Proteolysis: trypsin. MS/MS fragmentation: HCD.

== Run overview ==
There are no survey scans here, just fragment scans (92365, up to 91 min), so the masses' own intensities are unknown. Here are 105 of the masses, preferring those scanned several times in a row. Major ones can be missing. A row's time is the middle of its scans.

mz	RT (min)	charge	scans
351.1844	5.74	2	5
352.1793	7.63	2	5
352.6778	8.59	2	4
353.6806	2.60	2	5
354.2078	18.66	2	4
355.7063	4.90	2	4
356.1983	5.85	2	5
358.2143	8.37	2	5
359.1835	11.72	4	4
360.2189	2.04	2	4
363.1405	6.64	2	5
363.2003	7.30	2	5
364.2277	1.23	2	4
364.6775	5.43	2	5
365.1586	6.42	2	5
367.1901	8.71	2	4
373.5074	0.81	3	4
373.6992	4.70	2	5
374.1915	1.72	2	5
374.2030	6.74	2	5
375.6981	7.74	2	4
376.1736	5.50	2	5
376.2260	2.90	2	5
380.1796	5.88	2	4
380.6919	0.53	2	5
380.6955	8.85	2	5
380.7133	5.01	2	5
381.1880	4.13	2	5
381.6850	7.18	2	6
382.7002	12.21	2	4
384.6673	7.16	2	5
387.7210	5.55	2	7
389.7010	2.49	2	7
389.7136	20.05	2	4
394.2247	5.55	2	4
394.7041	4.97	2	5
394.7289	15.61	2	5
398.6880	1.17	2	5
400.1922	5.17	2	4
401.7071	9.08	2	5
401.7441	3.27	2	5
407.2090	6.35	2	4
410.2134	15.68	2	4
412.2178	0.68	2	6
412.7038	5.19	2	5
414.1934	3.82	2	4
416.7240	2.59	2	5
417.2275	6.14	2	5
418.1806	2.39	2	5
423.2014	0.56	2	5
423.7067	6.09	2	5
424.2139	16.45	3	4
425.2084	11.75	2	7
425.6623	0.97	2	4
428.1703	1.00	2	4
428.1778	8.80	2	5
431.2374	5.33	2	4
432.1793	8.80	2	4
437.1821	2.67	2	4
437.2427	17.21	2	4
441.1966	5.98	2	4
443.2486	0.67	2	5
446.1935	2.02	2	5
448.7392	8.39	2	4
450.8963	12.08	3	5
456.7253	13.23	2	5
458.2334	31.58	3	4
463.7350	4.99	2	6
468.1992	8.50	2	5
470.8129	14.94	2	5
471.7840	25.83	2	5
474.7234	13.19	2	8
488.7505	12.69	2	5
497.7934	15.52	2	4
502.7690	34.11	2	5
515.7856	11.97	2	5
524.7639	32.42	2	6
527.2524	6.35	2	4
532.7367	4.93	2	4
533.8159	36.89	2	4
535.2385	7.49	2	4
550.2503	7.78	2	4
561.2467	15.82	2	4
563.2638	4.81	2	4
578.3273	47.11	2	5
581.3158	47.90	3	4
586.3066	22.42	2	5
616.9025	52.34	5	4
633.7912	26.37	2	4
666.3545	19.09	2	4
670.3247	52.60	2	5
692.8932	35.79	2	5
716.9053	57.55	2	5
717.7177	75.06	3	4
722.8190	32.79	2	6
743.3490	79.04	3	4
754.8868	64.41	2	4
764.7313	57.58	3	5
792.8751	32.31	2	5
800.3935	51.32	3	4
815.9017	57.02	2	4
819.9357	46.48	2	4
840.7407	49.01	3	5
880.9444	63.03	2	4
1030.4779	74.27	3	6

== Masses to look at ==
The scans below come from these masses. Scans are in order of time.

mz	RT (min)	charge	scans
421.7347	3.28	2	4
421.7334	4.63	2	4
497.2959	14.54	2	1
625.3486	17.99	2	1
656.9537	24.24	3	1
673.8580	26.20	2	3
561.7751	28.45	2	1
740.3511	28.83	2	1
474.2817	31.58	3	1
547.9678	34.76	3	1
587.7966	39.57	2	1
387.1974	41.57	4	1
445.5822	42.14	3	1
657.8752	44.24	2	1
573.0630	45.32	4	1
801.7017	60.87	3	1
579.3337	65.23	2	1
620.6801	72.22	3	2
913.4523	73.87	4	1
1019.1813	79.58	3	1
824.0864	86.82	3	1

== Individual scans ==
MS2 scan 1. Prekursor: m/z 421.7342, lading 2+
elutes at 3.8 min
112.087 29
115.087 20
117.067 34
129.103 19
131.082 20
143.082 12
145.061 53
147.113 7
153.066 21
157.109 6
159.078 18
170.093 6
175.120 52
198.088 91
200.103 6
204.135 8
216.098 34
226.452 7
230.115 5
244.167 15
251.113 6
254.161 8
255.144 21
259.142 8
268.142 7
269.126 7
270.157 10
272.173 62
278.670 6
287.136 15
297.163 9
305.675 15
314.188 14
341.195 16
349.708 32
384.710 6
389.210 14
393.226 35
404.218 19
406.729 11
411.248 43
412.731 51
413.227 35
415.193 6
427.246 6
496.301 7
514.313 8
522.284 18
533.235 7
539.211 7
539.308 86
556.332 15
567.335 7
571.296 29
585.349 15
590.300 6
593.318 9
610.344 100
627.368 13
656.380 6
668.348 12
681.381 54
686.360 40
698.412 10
What each peak is:
imm. R-17: 112.09
internal AA-28: 115.09
a2: 117.07
internal SA-28: 131.08
internal AA: 143.08
b2: 145.06
y1-18: 157.11
internal SA: 159.08
y1: 175.12
b3-18: 198.09
internal AQ: 200.10
b3: 216.10
internal SAA: 230.12
y2-18: 254.16
y2-17: 255.14
a4: 259.14
b4-18: 269.13
y4-17^2: 270.16
y2: 272.17
y4^2: 278.67
b4: 287.14
y5-17^2: 305.68
y5^2: 314.19
y6-17^2: 341.20
y6^2: 349.71
y7-17^2: 384.71
y7^2: 393.23
y3-17: 411.25
prec-18^2: 412.73
prec-17^2: 413.23
b5: 415.19
internal AAQR: 427.25
y4-17: 539.31
y4: 556.33
b6: 571.30
y5-17: 610.34
y5: 627.37
b7: 668.35
y6-17: 681.38
y6: 698.41
Candidate peptides:
  GSAAQRPR (prob. 99%)

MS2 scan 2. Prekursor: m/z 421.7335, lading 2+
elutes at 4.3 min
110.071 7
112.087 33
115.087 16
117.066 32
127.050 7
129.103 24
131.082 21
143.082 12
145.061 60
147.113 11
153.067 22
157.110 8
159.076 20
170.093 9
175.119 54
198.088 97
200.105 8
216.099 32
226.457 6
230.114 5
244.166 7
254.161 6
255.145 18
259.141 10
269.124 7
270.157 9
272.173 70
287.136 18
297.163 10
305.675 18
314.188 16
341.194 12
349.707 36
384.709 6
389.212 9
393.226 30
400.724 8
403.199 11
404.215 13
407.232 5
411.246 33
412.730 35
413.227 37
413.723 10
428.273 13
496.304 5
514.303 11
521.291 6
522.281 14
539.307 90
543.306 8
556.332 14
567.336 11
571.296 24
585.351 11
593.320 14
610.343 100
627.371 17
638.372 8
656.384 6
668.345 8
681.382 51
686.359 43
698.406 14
Same precursor as scan 1. Shared peaks include scan 1's y1, y2, y4, y5, y5^2, y6, y6^2 and y7^2.
What each peak is:
imm. R-17: 112.09
internal AA-28: 115.09
a2: 117.07
b2-18: 127.05
internal SA-28: 131.08
internal AA: 143.08
b2: 145.06
y1-18: 157.11
internal SA: 159.08
y1: 175.12
b3-18: 198.09
internal AQ: 200.11
b3: 216.10
internal SAA: 230.11
y2-18: 254.16
y2-17: 255.15
a4: 259.14
b4-18: 269.12
y4-17^2: 270.16
y2: 272.17
b4: 287.14
y5-17^2: 305.68
y5^2: 314.19
y6-17^2: 341.19
y6^2: 349.71
y7-17^2: 384.71
y7^2: 393.23
y3-17: 411.25
prec-18^2: 412.73
y3: 428.27
y4-17: 539.31
y4: 556.33
b6: 571.30
y5-17: 610.34
y5: 627.37
b7: 668.35
y6-17: 681.38
y6: 698.41
Candidate peptides:
  GSAAQRPR (prob. 99%)

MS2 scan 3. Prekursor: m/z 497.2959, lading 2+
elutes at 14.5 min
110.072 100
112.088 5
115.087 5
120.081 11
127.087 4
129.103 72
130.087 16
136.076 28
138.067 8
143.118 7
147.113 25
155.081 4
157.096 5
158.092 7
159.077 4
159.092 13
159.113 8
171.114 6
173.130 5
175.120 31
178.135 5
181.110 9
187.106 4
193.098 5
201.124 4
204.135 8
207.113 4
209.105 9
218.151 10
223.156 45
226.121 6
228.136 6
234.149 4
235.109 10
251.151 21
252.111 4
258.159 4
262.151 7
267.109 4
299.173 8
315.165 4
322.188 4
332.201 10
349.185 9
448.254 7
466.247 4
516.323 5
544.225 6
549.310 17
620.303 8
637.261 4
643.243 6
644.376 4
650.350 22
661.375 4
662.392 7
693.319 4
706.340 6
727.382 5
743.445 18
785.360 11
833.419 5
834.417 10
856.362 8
What each peak is:
imm. H: 110.07
y1-18: 129.10
y1-17: 130.09
y1: 147.11
y2-17: 201.12
y2: 218.15
a2: 223.16
b2: 251.15
internal VQA: 299.17
y3-17: 315.17
y6: 644.38
y7: 743.45
Candidate peptides:
  HIVQALNAK (prob. 99%)

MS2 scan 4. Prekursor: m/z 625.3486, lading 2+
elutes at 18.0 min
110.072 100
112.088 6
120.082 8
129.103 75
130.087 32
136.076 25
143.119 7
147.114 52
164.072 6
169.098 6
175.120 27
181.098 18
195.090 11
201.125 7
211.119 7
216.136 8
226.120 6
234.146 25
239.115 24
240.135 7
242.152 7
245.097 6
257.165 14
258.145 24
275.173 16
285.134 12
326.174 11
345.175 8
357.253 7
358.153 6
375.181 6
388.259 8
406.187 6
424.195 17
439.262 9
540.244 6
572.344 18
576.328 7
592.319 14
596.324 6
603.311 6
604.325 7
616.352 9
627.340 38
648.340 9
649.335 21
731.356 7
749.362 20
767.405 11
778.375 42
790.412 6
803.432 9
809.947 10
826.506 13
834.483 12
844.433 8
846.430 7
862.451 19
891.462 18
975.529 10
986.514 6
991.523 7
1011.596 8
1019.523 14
What each peak is:
imm. H: 110.07
y1-18: 129.10
y1-17: 130.09
y1: 147.11
a2: 211.12
b2: 239.12
y2-17: 258.15
y2: 275.17
internal PLD: 326.17
b7^2: 375.18
y3: 388.26
b4-18: 406.19
b4: 424.20
prec-18^2: 616.35
b7-18: 731.36
b7: 749.36
y7: 826.51
b8-18: 844.43
b8: 862.45
b9: 975.53
y9: 1011.60
Candidate peptides:
  HTGQPLDIIQK (prob. 85%)
  anything else (prob. 15%)

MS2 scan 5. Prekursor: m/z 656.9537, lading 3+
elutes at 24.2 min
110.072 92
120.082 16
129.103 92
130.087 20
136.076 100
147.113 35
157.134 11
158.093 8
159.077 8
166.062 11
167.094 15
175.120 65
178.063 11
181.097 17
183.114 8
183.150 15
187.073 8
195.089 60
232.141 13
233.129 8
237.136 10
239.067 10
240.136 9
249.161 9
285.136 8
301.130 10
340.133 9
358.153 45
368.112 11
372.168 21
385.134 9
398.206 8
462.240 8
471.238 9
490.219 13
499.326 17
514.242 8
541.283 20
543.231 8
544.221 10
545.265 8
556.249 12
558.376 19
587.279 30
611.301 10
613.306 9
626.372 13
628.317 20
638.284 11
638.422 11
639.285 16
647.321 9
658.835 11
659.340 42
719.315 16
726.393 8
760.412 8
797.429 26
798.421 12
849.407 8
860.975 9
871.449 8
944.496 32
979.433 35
What each peak is:
imm. H: 110.07
imm. Y: 136.08
y1-17: 158.09
y1: 175.12
y7^2: 490.22
y4: 556.25
y5: 719.32
y7: 979.43
Candidate peptides:
  YQNNQNLDPYYHEDR (prob. 90%)

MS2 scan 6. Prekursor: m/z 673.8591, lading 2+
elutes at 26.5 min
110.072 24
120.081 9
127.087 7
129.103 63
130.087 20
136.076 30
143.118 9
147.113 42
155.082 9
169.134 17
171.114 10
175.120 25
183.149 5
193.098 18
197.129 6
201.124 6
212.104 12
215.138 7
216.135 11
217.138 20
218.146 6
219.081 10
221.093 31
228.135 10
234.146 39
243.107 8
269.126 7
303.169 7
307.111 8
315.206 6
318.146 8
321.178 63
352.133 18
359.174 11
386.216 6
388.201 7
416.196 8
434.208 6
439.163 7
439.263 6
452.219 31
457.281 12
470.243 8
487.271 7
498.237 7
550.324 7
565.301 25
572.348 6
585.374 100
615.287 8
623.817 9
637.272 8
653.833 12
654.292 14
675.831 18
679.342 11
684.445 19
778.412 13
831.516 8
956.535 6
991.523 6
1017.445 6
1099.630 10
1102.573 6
What each peak is:
y1-18: 129.10
y1-17: 130.09
imm. Y: 136.08
a2: 143.12
y1: 147.11
b2: 171.11
b3: 228.14
internal NPG: 269.13
internal PGY: 318.15
y5: 565.30
y6: 679.34
y7: 778.41
y9: 991.52
Candidate peptides:
  LGGGANVVNPGYTK (prob. 99%)

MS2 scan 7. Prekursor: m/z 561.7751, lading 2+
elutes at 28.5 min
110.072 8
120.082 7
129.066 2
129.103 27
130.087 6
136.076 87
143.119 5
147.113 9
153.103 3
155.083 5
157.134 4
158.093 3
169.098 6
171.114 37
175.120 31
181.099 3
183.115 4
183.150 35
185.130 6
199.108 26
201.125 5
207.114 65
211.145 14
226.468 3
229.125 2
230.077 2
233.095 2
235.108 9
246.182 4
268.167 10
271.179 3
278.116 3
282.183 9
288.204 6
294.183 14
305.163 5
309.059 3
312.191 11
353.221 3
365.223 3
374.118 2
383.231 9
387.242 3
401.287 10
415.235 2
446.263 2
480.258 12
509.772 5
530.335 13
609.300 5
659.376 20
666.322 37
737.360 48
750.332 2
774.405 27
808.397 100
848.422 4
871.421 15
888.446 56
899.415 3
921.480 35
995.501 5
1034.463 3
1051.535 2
What each peak is:
imm. Y: 136.08
y1-17: 158.09
y1: 175.12
a2: 207.11
b2: 235.11
y2-17: 271.18
y2: 288.20
internal DEE: 374.12
y3: 401.29
y4: 530.34
y5: 659.38
y6: 774.41
y7-17: 871.42
y7: 888.45
Candidate peptides:
  AYNDEELIR (prob. 90%)
  AYNDEEIIR (prob. 10%)

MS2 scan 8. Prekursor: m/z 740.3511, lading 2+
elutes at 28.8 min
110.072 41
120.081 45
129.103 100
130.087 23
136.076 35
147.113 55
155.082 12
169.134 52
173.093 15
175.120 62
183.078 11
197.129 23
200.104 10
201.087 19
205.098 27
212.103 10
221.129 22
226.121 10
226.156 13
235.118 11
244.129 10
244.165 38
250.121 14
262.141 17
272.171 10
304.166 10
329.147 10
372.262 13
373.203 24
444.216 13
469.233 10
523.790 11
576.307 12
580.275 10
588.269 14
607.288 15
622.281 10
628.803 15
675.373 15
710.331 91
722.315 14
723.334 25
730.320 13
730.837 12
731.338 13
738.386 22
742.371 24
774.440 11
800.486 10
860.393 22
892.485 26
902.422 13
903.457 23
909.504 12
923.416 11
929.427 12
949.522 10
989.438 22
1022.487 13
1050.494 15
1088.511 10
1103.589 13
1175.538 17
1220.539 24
What each peak is:
imm. H: 110.07
imm. F: 120.08
y1-18: 129.10
y1-17: 130.09
y1: 147.11
b2: 205.10
y2-18: 244.13
y2: 262.14
b3: 304.17
y10^2: 588.27
y5: 622.28
y11-18^2: 628.80
y6: 723.33
prec-17^2: 731.34
y7: 860.39
y8: 989.44
y9: 1088.51
y10: 1175.54
Candidate peptides:
  FGVSVEHTSSWDK picked at isotope +1 (prob. 99%)

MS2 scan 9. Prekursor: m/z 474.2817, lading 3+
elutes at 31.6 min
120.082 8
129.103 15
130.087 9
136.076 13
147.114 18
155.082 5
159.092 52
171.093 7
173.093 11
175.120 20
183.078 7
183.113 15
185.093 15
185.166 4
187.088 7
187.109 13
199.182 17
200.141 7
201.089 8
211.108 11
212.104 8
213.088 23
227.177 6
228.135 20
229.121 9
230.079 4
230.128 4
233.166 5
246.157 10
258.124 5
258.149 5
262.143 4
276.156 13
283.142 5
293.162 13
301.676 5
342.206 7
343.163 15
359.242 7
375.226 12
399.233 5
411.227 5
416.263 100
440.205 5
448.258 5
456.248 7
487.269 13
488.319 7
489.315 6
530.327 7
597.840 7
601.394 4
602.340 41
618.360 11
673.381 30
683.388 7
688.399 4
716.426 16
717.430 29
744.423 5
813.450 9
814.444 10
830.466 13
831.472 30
What each peak is:
y1-18: 129.10
y1-17: 130.09
y1: 147.11
imm. W: 159.09
a2: 199.18
b2: 227.18
y8-17^2: 448.26
y4: 487.27
y11^2: 597.84
y6: 683.39
Candidate peptides:
  LLPNATKPVPGWK (prob. 90%)

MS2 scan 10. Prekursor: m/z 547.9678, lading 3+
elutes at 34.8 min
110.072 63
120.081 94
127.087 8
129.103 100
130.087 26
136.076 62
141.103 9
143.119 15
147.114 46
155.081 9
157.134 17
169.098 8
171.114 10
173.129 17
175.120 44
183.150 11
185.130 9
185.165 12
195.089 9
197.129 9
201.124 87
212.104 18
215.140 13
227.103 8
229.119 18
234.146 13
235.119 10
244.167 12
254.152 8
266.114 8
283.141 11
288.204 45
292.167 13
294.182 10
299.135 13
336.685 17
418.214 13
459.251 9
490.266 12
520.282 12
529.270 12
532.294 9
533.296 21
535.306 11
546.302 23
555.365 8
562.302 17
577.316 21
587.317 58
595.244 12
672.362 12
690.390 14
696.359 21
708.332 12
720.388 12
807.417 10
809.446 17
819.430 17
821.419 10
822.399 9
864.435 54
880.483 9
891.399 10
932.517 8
What each peak is:
imm. F: 120.08
y1-18: 129.10
y1-17: 130.09
y1: 147.11
y2: 294.18
internal PSN: 299.14
y6-18^2: 336.69
y4: 520.28
b10^2: 533.30
y6-18: 672.36
y6: 690.39
y7: 819.43
y8: 932.52
Candidate peptides:
  VKPSNPSIELGPEFK (prob. 99%)

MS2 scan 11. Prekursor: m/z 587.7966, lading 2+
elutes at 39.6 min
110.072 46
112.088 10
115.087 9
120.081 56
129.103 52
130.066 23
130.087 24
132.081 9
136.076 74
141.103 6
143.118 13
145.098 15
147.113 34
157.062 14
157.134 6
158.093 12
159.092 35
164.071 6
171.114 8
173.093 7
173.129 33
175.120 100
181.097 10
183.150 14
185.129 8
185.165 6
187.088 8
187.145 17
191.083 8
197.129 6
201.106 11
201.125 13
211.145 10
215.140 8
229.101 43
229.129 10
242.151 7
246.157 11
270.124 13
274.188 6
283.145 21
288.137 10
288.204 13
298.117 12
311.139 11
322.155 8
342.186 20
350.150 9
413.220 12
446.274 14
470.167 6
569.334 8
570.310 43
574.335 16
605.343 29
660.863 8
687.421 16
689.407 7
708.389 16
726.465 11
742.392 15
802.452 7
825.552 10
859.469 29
What each peak is:
imm. R-17: 112.09
y1-17: 158.09
imm. W: 159.09
y1: 175.12
y2-17: 229.13
y2: 246.16
a2: 288.14
b2-18: 298.12
y4: 446.27
b4-18: 470.17
y5: 574.34
y6: 687.42
y7: 802.45
y8: 859.47
Candidate peptides:
  EWGDLQTVAR (prob. 99%)

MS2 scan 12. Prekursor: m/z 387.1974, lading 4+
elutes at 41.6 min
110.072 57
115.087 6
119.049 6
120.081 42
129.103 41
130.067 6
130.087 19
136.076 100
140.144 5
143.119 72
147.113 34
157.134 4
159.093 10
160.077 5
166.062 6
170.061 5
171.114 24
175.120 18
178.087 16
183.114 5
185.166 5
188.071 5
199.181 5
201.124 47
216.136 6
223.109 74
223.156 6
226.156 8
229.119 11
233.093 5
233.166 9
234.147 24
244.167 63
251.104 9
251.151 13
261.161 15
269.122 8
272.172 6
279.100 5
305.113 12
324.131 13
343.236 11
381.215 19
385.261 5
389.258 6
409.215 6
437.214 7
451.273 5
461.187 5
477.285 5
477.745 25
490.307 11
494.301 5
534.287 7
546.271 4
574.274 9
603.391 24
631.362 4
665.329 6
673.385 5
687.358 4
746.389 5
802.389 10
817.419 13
What each peak is:
imm. H: 110.07
imm. F: 120.08
y1-18: 129.10
y1-17: 130.09
imm. Y: 136.08
y1: 147.11
internal DL-28: 201.12
y2-18: 216.14
a2: 223.11
internal LH-28: 223.16
internal DL: 229.12
b2-18: 233.09
internal LF-28: 233.17
y2: 234.15
b2: 251.10
internal LH: 251.15
internal LF: 261.16
internal YD: 279.10
internal HAD: 324.13
y3: 381.22
y7^2: 409.22
internal LHAD: 437.21
y8^2: 477.75
y4: 494.30
y9^2: 534.29
y5: 631.36
y6: 746.39
y7: 817.42
Candidate peptides:
  SYDLLHADHLFSK (prob. 99%)

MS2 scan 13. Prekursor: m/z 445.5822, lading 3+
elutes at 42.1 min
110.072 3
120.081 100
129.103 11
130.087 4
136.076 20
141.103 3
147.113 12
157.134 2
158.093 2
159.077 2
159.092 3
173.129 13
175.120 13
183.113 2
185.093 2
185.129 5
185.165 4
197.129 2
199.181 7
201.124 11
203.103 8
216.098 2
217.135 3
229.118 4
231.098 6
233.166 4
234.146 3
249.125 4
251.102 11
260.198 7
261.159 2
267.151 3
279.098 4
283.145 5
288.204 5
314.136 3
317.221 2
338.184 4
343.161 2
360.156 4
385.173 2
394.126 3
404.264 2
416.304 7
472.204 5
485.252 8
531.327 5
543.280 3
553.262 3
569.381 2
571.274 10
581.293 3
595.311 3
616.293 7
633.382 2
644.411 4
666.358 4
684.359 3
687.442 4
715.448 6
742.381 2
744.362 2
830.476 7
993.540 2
What each peak is:
y1-18: 129.10
y1-17: 130.09
imm. Y: 136.08
y1: 147.11
a2: 199.18
y3: 416.30
y4: 531.33
y5: 644.41
y6: 715.45
y7: 830.48
y8: 993.54
Candidate peptides:
  ILDYDALDLRK (prob. 98%)

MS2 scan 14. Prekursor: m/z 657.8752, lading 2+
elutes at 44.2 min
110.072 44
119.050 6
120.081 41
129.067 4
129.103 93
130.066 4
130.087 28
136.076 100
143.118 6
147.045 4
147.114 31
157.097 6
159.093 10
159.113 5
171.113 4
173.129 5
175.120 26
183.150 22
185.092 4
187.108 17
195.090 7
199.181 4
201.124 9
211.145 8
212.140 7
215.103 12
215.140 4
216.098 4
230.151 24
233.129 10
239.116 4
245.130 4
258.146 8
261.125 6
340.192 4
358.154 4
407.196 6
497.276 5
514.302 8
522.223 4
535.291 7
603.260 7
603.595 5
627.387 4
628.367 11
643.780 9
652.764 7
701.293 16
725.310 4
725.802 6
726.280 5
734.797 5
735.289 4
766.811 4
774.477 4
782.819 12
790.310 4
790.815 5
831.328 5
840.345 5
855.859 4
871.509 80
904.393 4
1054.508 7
What each peak is:
imm. F: 120.08
y1: 175.12
a2: 187.11
b2: 215.10
internal PLE: 340.19
y4-17: 497.28
y4: 514.30
y5: 627.39
y7: 871.51
Candidate peptides:
  DVTKPFLPLER (prob. 98%)

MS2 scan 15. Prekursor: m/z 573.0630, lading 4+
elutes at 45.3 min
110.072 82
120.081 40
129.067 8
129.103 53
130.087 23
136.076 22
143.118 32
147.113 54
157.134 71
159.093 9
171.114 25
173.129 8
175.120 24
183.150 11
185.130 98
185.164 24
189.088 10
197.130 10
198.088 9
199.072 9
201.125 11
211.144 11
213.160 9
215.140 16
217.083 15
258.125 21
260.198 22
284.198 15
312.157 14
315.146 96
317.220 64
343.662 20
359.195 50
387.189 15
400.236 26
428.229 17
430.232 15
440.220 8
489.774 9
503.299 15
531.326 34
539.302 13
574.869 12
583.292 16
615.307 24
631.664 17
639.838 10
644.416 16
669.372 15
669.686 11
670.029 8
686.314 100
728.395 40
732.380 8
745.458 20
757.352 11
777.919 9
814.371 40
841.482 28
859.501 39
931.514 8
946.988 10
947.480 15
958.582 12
What each peak is:
imm. H: 110.07
imm. F: 120.08
y1-18: 129.10
y1-17: 130.09
y1: 147.11
a2: 157.13
b2: 185.13
b3: 284.20
y3: 359.20
y4: 430.23
y9^2: 489.77
y6: 615.31
y19^3: 631.66
y7: 728.40
y15^2: 777.92
y8: 841.48
y19^2: 946.99
Candidate peptides:
  IAVLGGSHGGFLTTHLIGQAPDK (prob. 99%)
Likely also present: LAVNTIGSLVR (2+), giving y1 175.12, y5 531.33, y6 644.42, y7 745.46, y8 859.50

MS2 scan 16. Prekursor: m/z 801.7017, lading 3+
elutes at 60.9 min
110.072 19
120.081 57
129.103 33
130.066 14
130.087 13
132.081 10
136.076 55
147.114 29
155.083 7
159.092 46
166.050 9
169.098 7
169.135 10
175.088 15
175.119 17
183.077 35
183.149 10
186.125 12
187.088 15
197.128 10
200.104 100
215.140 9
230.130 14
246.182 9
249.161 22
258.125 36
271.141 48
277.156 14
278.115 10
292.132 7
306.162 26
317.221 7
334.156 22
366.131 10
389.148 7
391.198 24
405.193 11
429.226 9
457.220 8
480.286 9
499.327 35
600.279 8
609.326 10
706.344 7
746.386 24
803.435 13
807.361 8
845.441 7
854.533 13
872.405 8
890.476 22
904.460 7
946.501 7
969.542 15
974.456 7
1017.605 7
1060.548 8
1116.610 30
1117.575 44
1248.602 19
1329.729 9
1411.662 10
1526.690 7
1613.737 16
What each peak is:
imm. H: 110.07
imm. F: 120.08
y1-18: 129.10
y1-17: 130.09
imm. Y: 136.08
y1: 147.11
imm. W: 159.09
b2-17: 183.08
b2: 200.10
internal AW-28: 230.13
y2: 246.18
internal AW: 258.13
b3: 271.14
internal WF-28: 306.16
y3: 317.22
internal WF: 334.16
internal SDY: 366.13
internal WSD: 389.15
internal AWF: 405.19
a4: 429.23
b4: 457.22
y4: 480.29
y5: 609.33
y12^2: 706.34
y6: 746.39
y14^2: 807.36
y7: 845.44
y8: 946.50
y9: 1060.55
y10: 1117.58
y11: 1248.60
y12: 1411.66
y13: 1526.69
y14: 1613.74
Candidate peptides:
  AQAWFWSDYMGNTVHEYAVK (prob. 99%)

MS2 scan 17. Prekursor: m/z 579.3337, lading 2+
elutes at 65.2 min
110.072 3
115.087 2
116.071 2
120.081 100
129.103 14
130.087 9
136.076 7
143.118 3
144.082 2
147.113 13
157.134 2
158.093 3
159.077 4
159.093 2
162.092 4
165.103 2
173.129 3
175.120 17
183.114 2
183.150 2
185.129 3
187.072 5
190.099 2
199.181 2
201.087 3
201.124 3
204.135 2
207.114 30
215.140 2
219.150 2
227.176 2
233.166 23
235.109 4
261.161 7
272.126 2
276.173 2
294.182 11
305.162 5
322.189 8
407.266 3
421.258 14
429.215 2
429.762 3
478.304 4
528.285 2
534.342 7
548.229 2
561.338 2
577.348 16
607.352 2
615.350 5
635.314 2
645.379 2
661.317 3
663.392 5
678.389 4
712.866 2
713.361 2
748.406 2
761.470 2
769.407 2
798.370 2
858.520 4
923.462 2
What each peak is:
y1-18: 129.10
y1-17: 130.09
y1: 147.11
a2: 159.08
b2: 187.07
y2-17: 201.12
y8^2: 429.76
y5: 561.34
y7: 761.47
y8: 858.52
Candidate peptides:
  DALPSLMVLAK (prob. 90%)

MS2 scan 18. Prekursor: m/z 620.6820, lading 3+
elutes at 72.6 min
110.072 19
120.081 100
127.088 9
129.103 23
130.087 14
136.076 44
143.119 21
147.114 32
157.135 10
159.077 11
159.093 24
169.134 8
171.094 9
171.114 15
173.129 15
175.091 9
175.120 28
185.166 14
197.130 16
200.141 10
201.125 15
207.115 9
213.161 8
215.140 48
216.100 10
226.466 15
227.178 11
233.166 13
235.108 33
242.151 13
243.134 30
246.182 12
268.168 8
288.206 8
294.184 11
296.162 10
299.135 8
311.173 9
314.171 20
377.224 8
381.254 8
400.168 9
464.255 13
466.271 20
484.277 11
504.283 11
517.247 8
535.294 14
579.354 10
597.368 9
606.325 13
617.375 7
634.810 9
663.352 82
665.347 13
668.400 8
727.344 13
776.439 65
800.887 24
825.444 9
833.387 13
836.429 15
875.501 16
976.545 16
What each peak is:
y1-18: 129.10
y1-17: 130.09
y1: 147.11
a2: 215.14
internal ALG: 242.15
b2: 243.13
y2: 246.18
b3-18: 296.16
b3: 314.17
y3: 377.22
y4: 464.26
b5-18: 466.27
b5: 484.28
y5: 535.29
b6-18: 579.35
b6: 597.37
y6: 606.33
y7: 663.35
b7: 668.40
y8: 776.44
y9: 875.50
y10: 976.55
Candidate peptides:
  ELALGLASQTVLGAASMVK picked at isotope +1 (prob. 99%)

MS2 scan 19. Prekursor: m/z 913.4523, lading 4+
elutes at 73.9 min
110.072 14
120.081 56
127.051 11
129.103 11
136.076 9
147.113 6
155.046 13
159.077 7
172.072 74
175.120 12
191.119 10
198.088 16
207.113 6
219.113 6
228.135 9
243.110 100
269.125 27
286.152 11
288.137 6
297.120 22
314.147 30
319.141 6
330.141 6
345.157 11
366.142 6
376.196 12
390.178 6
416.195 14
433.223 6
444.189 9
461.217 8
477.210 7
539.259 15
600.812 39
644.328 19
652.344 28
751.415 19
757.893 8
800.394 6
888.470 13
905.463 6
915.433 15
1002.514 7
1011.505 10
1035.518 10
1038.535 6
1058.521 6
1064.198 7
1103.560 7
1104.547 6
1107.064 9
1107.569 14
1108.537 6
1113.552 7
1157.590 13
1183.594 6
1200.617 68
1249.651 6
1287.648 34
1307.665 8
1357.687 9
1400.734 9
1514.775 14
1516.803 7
What each peak is:
imm. H: 110.07
imm. F: 120.08
imm. Y: 136.08
b2-17: 155.05
internal SA: 159.08
b2: 172.07
y1: 175.12
internal AF-28: 191.12
internal AF: 219.11
internal IN: 228.14
b3: 243.11
a4: 286.15
b4-17: 297.12
b4: 314.15
internal GNF: 319.14
internal SAGN: 330.14
y3: 376.20
internal AGNF: 390.18
a5: 433.22
b5-17: 444.19
b5: 461.22
y4: 539.26
y10^2: 600.81
y11^2: 644.33
y5: 652.34
y6: 751.42
y13^2: 757.89
y7: 888.47
y24^3: 905.46
y8: 1002.51
y27^3: 1011.51
y18^2: 1038.54
y29^3: 1064.20
y9: 1103.56
y19^2: 1107.06
y19^2 iso1: 1107.57
y20^2: 1157.59
y10-17: 1183.59
y10: 1200.62
y22^2: 1249.65
y11: 1287.65
y24^2: 1357.69
y12: 1400.73
y13: 1514.78
Candidate peptides:
  GNAAFSAGNFTDAITHFTEAINLSPTNHVLYSNR (prob. 90%)

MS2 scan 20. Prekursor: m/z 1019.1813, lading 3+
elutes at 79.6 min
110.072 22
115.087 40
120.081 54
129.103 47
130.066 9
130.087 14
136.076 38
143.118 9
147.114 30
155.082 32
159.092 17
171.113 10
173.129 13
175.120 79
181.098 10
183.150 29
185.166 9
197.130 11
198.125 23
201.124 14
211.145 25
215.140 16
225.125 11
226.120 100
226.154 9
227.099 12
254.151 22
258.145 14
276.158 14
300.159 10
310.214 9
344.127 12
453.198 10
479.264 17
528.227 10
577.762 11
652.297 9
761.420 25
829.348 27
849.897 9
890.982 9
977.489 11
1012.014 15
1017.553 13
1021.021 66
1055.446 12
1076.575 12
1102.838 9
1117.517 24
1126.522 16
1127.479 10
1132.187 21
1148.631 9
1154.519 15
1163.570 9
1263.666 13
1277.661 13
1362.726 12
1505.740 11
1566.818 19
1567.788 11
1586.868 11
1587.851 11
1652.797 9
What each peak is:
imm. H: 110.07
y1-18: 129.10
y1-17: 130.09
imm. Y: 136.08
y1: 147.11
imm. W: 159.09
b9^2: 528.23
b10^2: 577.76
b7: 829.35
b9: 1055.45
y8: 1076.58
a10: 1126.52
b10: 1154.52
y11: 1277.66
y14: 1586.87
Candidate peptides:
  ANHEYDVPEVIAMPIVGGSPQYLEWLK (prob. 90%)

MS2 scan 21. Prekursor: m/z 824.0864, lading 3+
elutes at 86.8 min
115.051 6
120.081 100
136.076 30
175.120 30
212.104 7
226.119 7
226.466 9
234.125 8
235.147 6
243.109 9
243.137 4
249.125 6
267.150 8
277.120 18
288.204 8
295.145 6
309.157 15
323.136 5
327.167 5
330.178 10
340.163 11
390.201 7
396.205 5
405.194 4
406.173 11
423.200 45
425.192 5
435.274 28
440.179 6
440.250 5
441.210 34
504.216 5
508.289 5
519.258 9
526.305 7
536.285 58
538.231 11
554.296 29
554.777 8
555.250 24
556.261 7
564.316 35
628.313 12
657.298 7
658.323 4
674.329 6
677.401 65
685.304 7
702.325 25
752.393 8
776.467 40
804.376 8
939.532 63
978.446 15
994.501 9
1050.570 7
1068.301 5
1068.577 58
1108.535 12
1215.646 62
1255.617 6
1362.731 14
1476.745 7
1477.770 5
What each peak is:
internal GG: 115.05
imm. F: 120.08
imm. Y: 136.08
y1: 175.12
b2: 212.10
internal PQ: 226.12
internal QN: 243.11
internal LE: 243.14
internal FE-28: 249.13
internal FF-28: 267.15
internal FE: 277.12
y2: 288.20
internal FF: 295.15
internal PQT-18: 309.16
b3-17: 323.14
internal PQT: 327.17
b3: 340.16
internal LEF: 390.20
b4-18: 423.20
y3: 435.27
internal PQTI: 440.25
b4: 441.21
b5-18: 536.29
internal NFFE: 538.23
b5: 554.30
y4: 564.32
y5: 677.40
b7: 752.39
y6: 776.47
y7: 939.53
b10: 994.50
y8-18: 1050.57
y8: 1068.58
b11: 1108.54
y9: 1215.65
b12: 1255.62
y11: 1476.75
Candidate peptides:
  NPQTIPTGGQNFFEYVLEFIR (prob. 99%)

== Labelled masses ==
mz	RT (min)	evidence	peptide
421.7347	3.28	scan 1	GSAAQRPR
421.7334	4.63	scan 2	GSAAQRPR
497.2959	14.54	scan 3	HIVQALNAK
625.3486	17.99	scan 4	HTGQPLDIIQK
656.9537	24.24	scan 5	YQNNQNLDPYYHEDR
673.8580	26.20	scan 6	LGGGANVVNPGYTK
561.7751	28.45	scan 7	AYNDEELIR
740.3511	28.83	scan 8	FGVSVEHTSSWDK picked at isotope +1
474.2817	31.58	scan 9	LLPNATKPVPGWK
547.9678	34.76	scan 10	VKPSNPSIELGPEFK
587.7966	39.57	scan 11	EWGDLQTVAR
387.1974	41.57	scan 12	SYDLLHADHLFSK
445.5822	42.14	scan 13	ILDYDALDLRK
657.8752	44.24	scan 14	DVTKPFLPLER
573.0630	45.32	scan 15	IAVLGGSHGGFLTTHLIGQAPDK
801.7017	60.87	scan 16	AQAWFWSDYMGNTVHEYAVK
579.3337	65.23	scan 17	DALPSLMVLAK
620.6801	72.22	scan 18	ELALGLASQTVLGAASMVK picked at isotope +1
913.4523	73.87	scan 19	GNAAFSAGNFTDAITHFTEAINLSPTNHVLYSNR
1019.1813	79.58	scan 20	ANHEYDVPEVIAMPIVGGSPQYLEWLK
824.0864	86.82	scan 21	NPQTIPTGGQNFFEYVLEFIR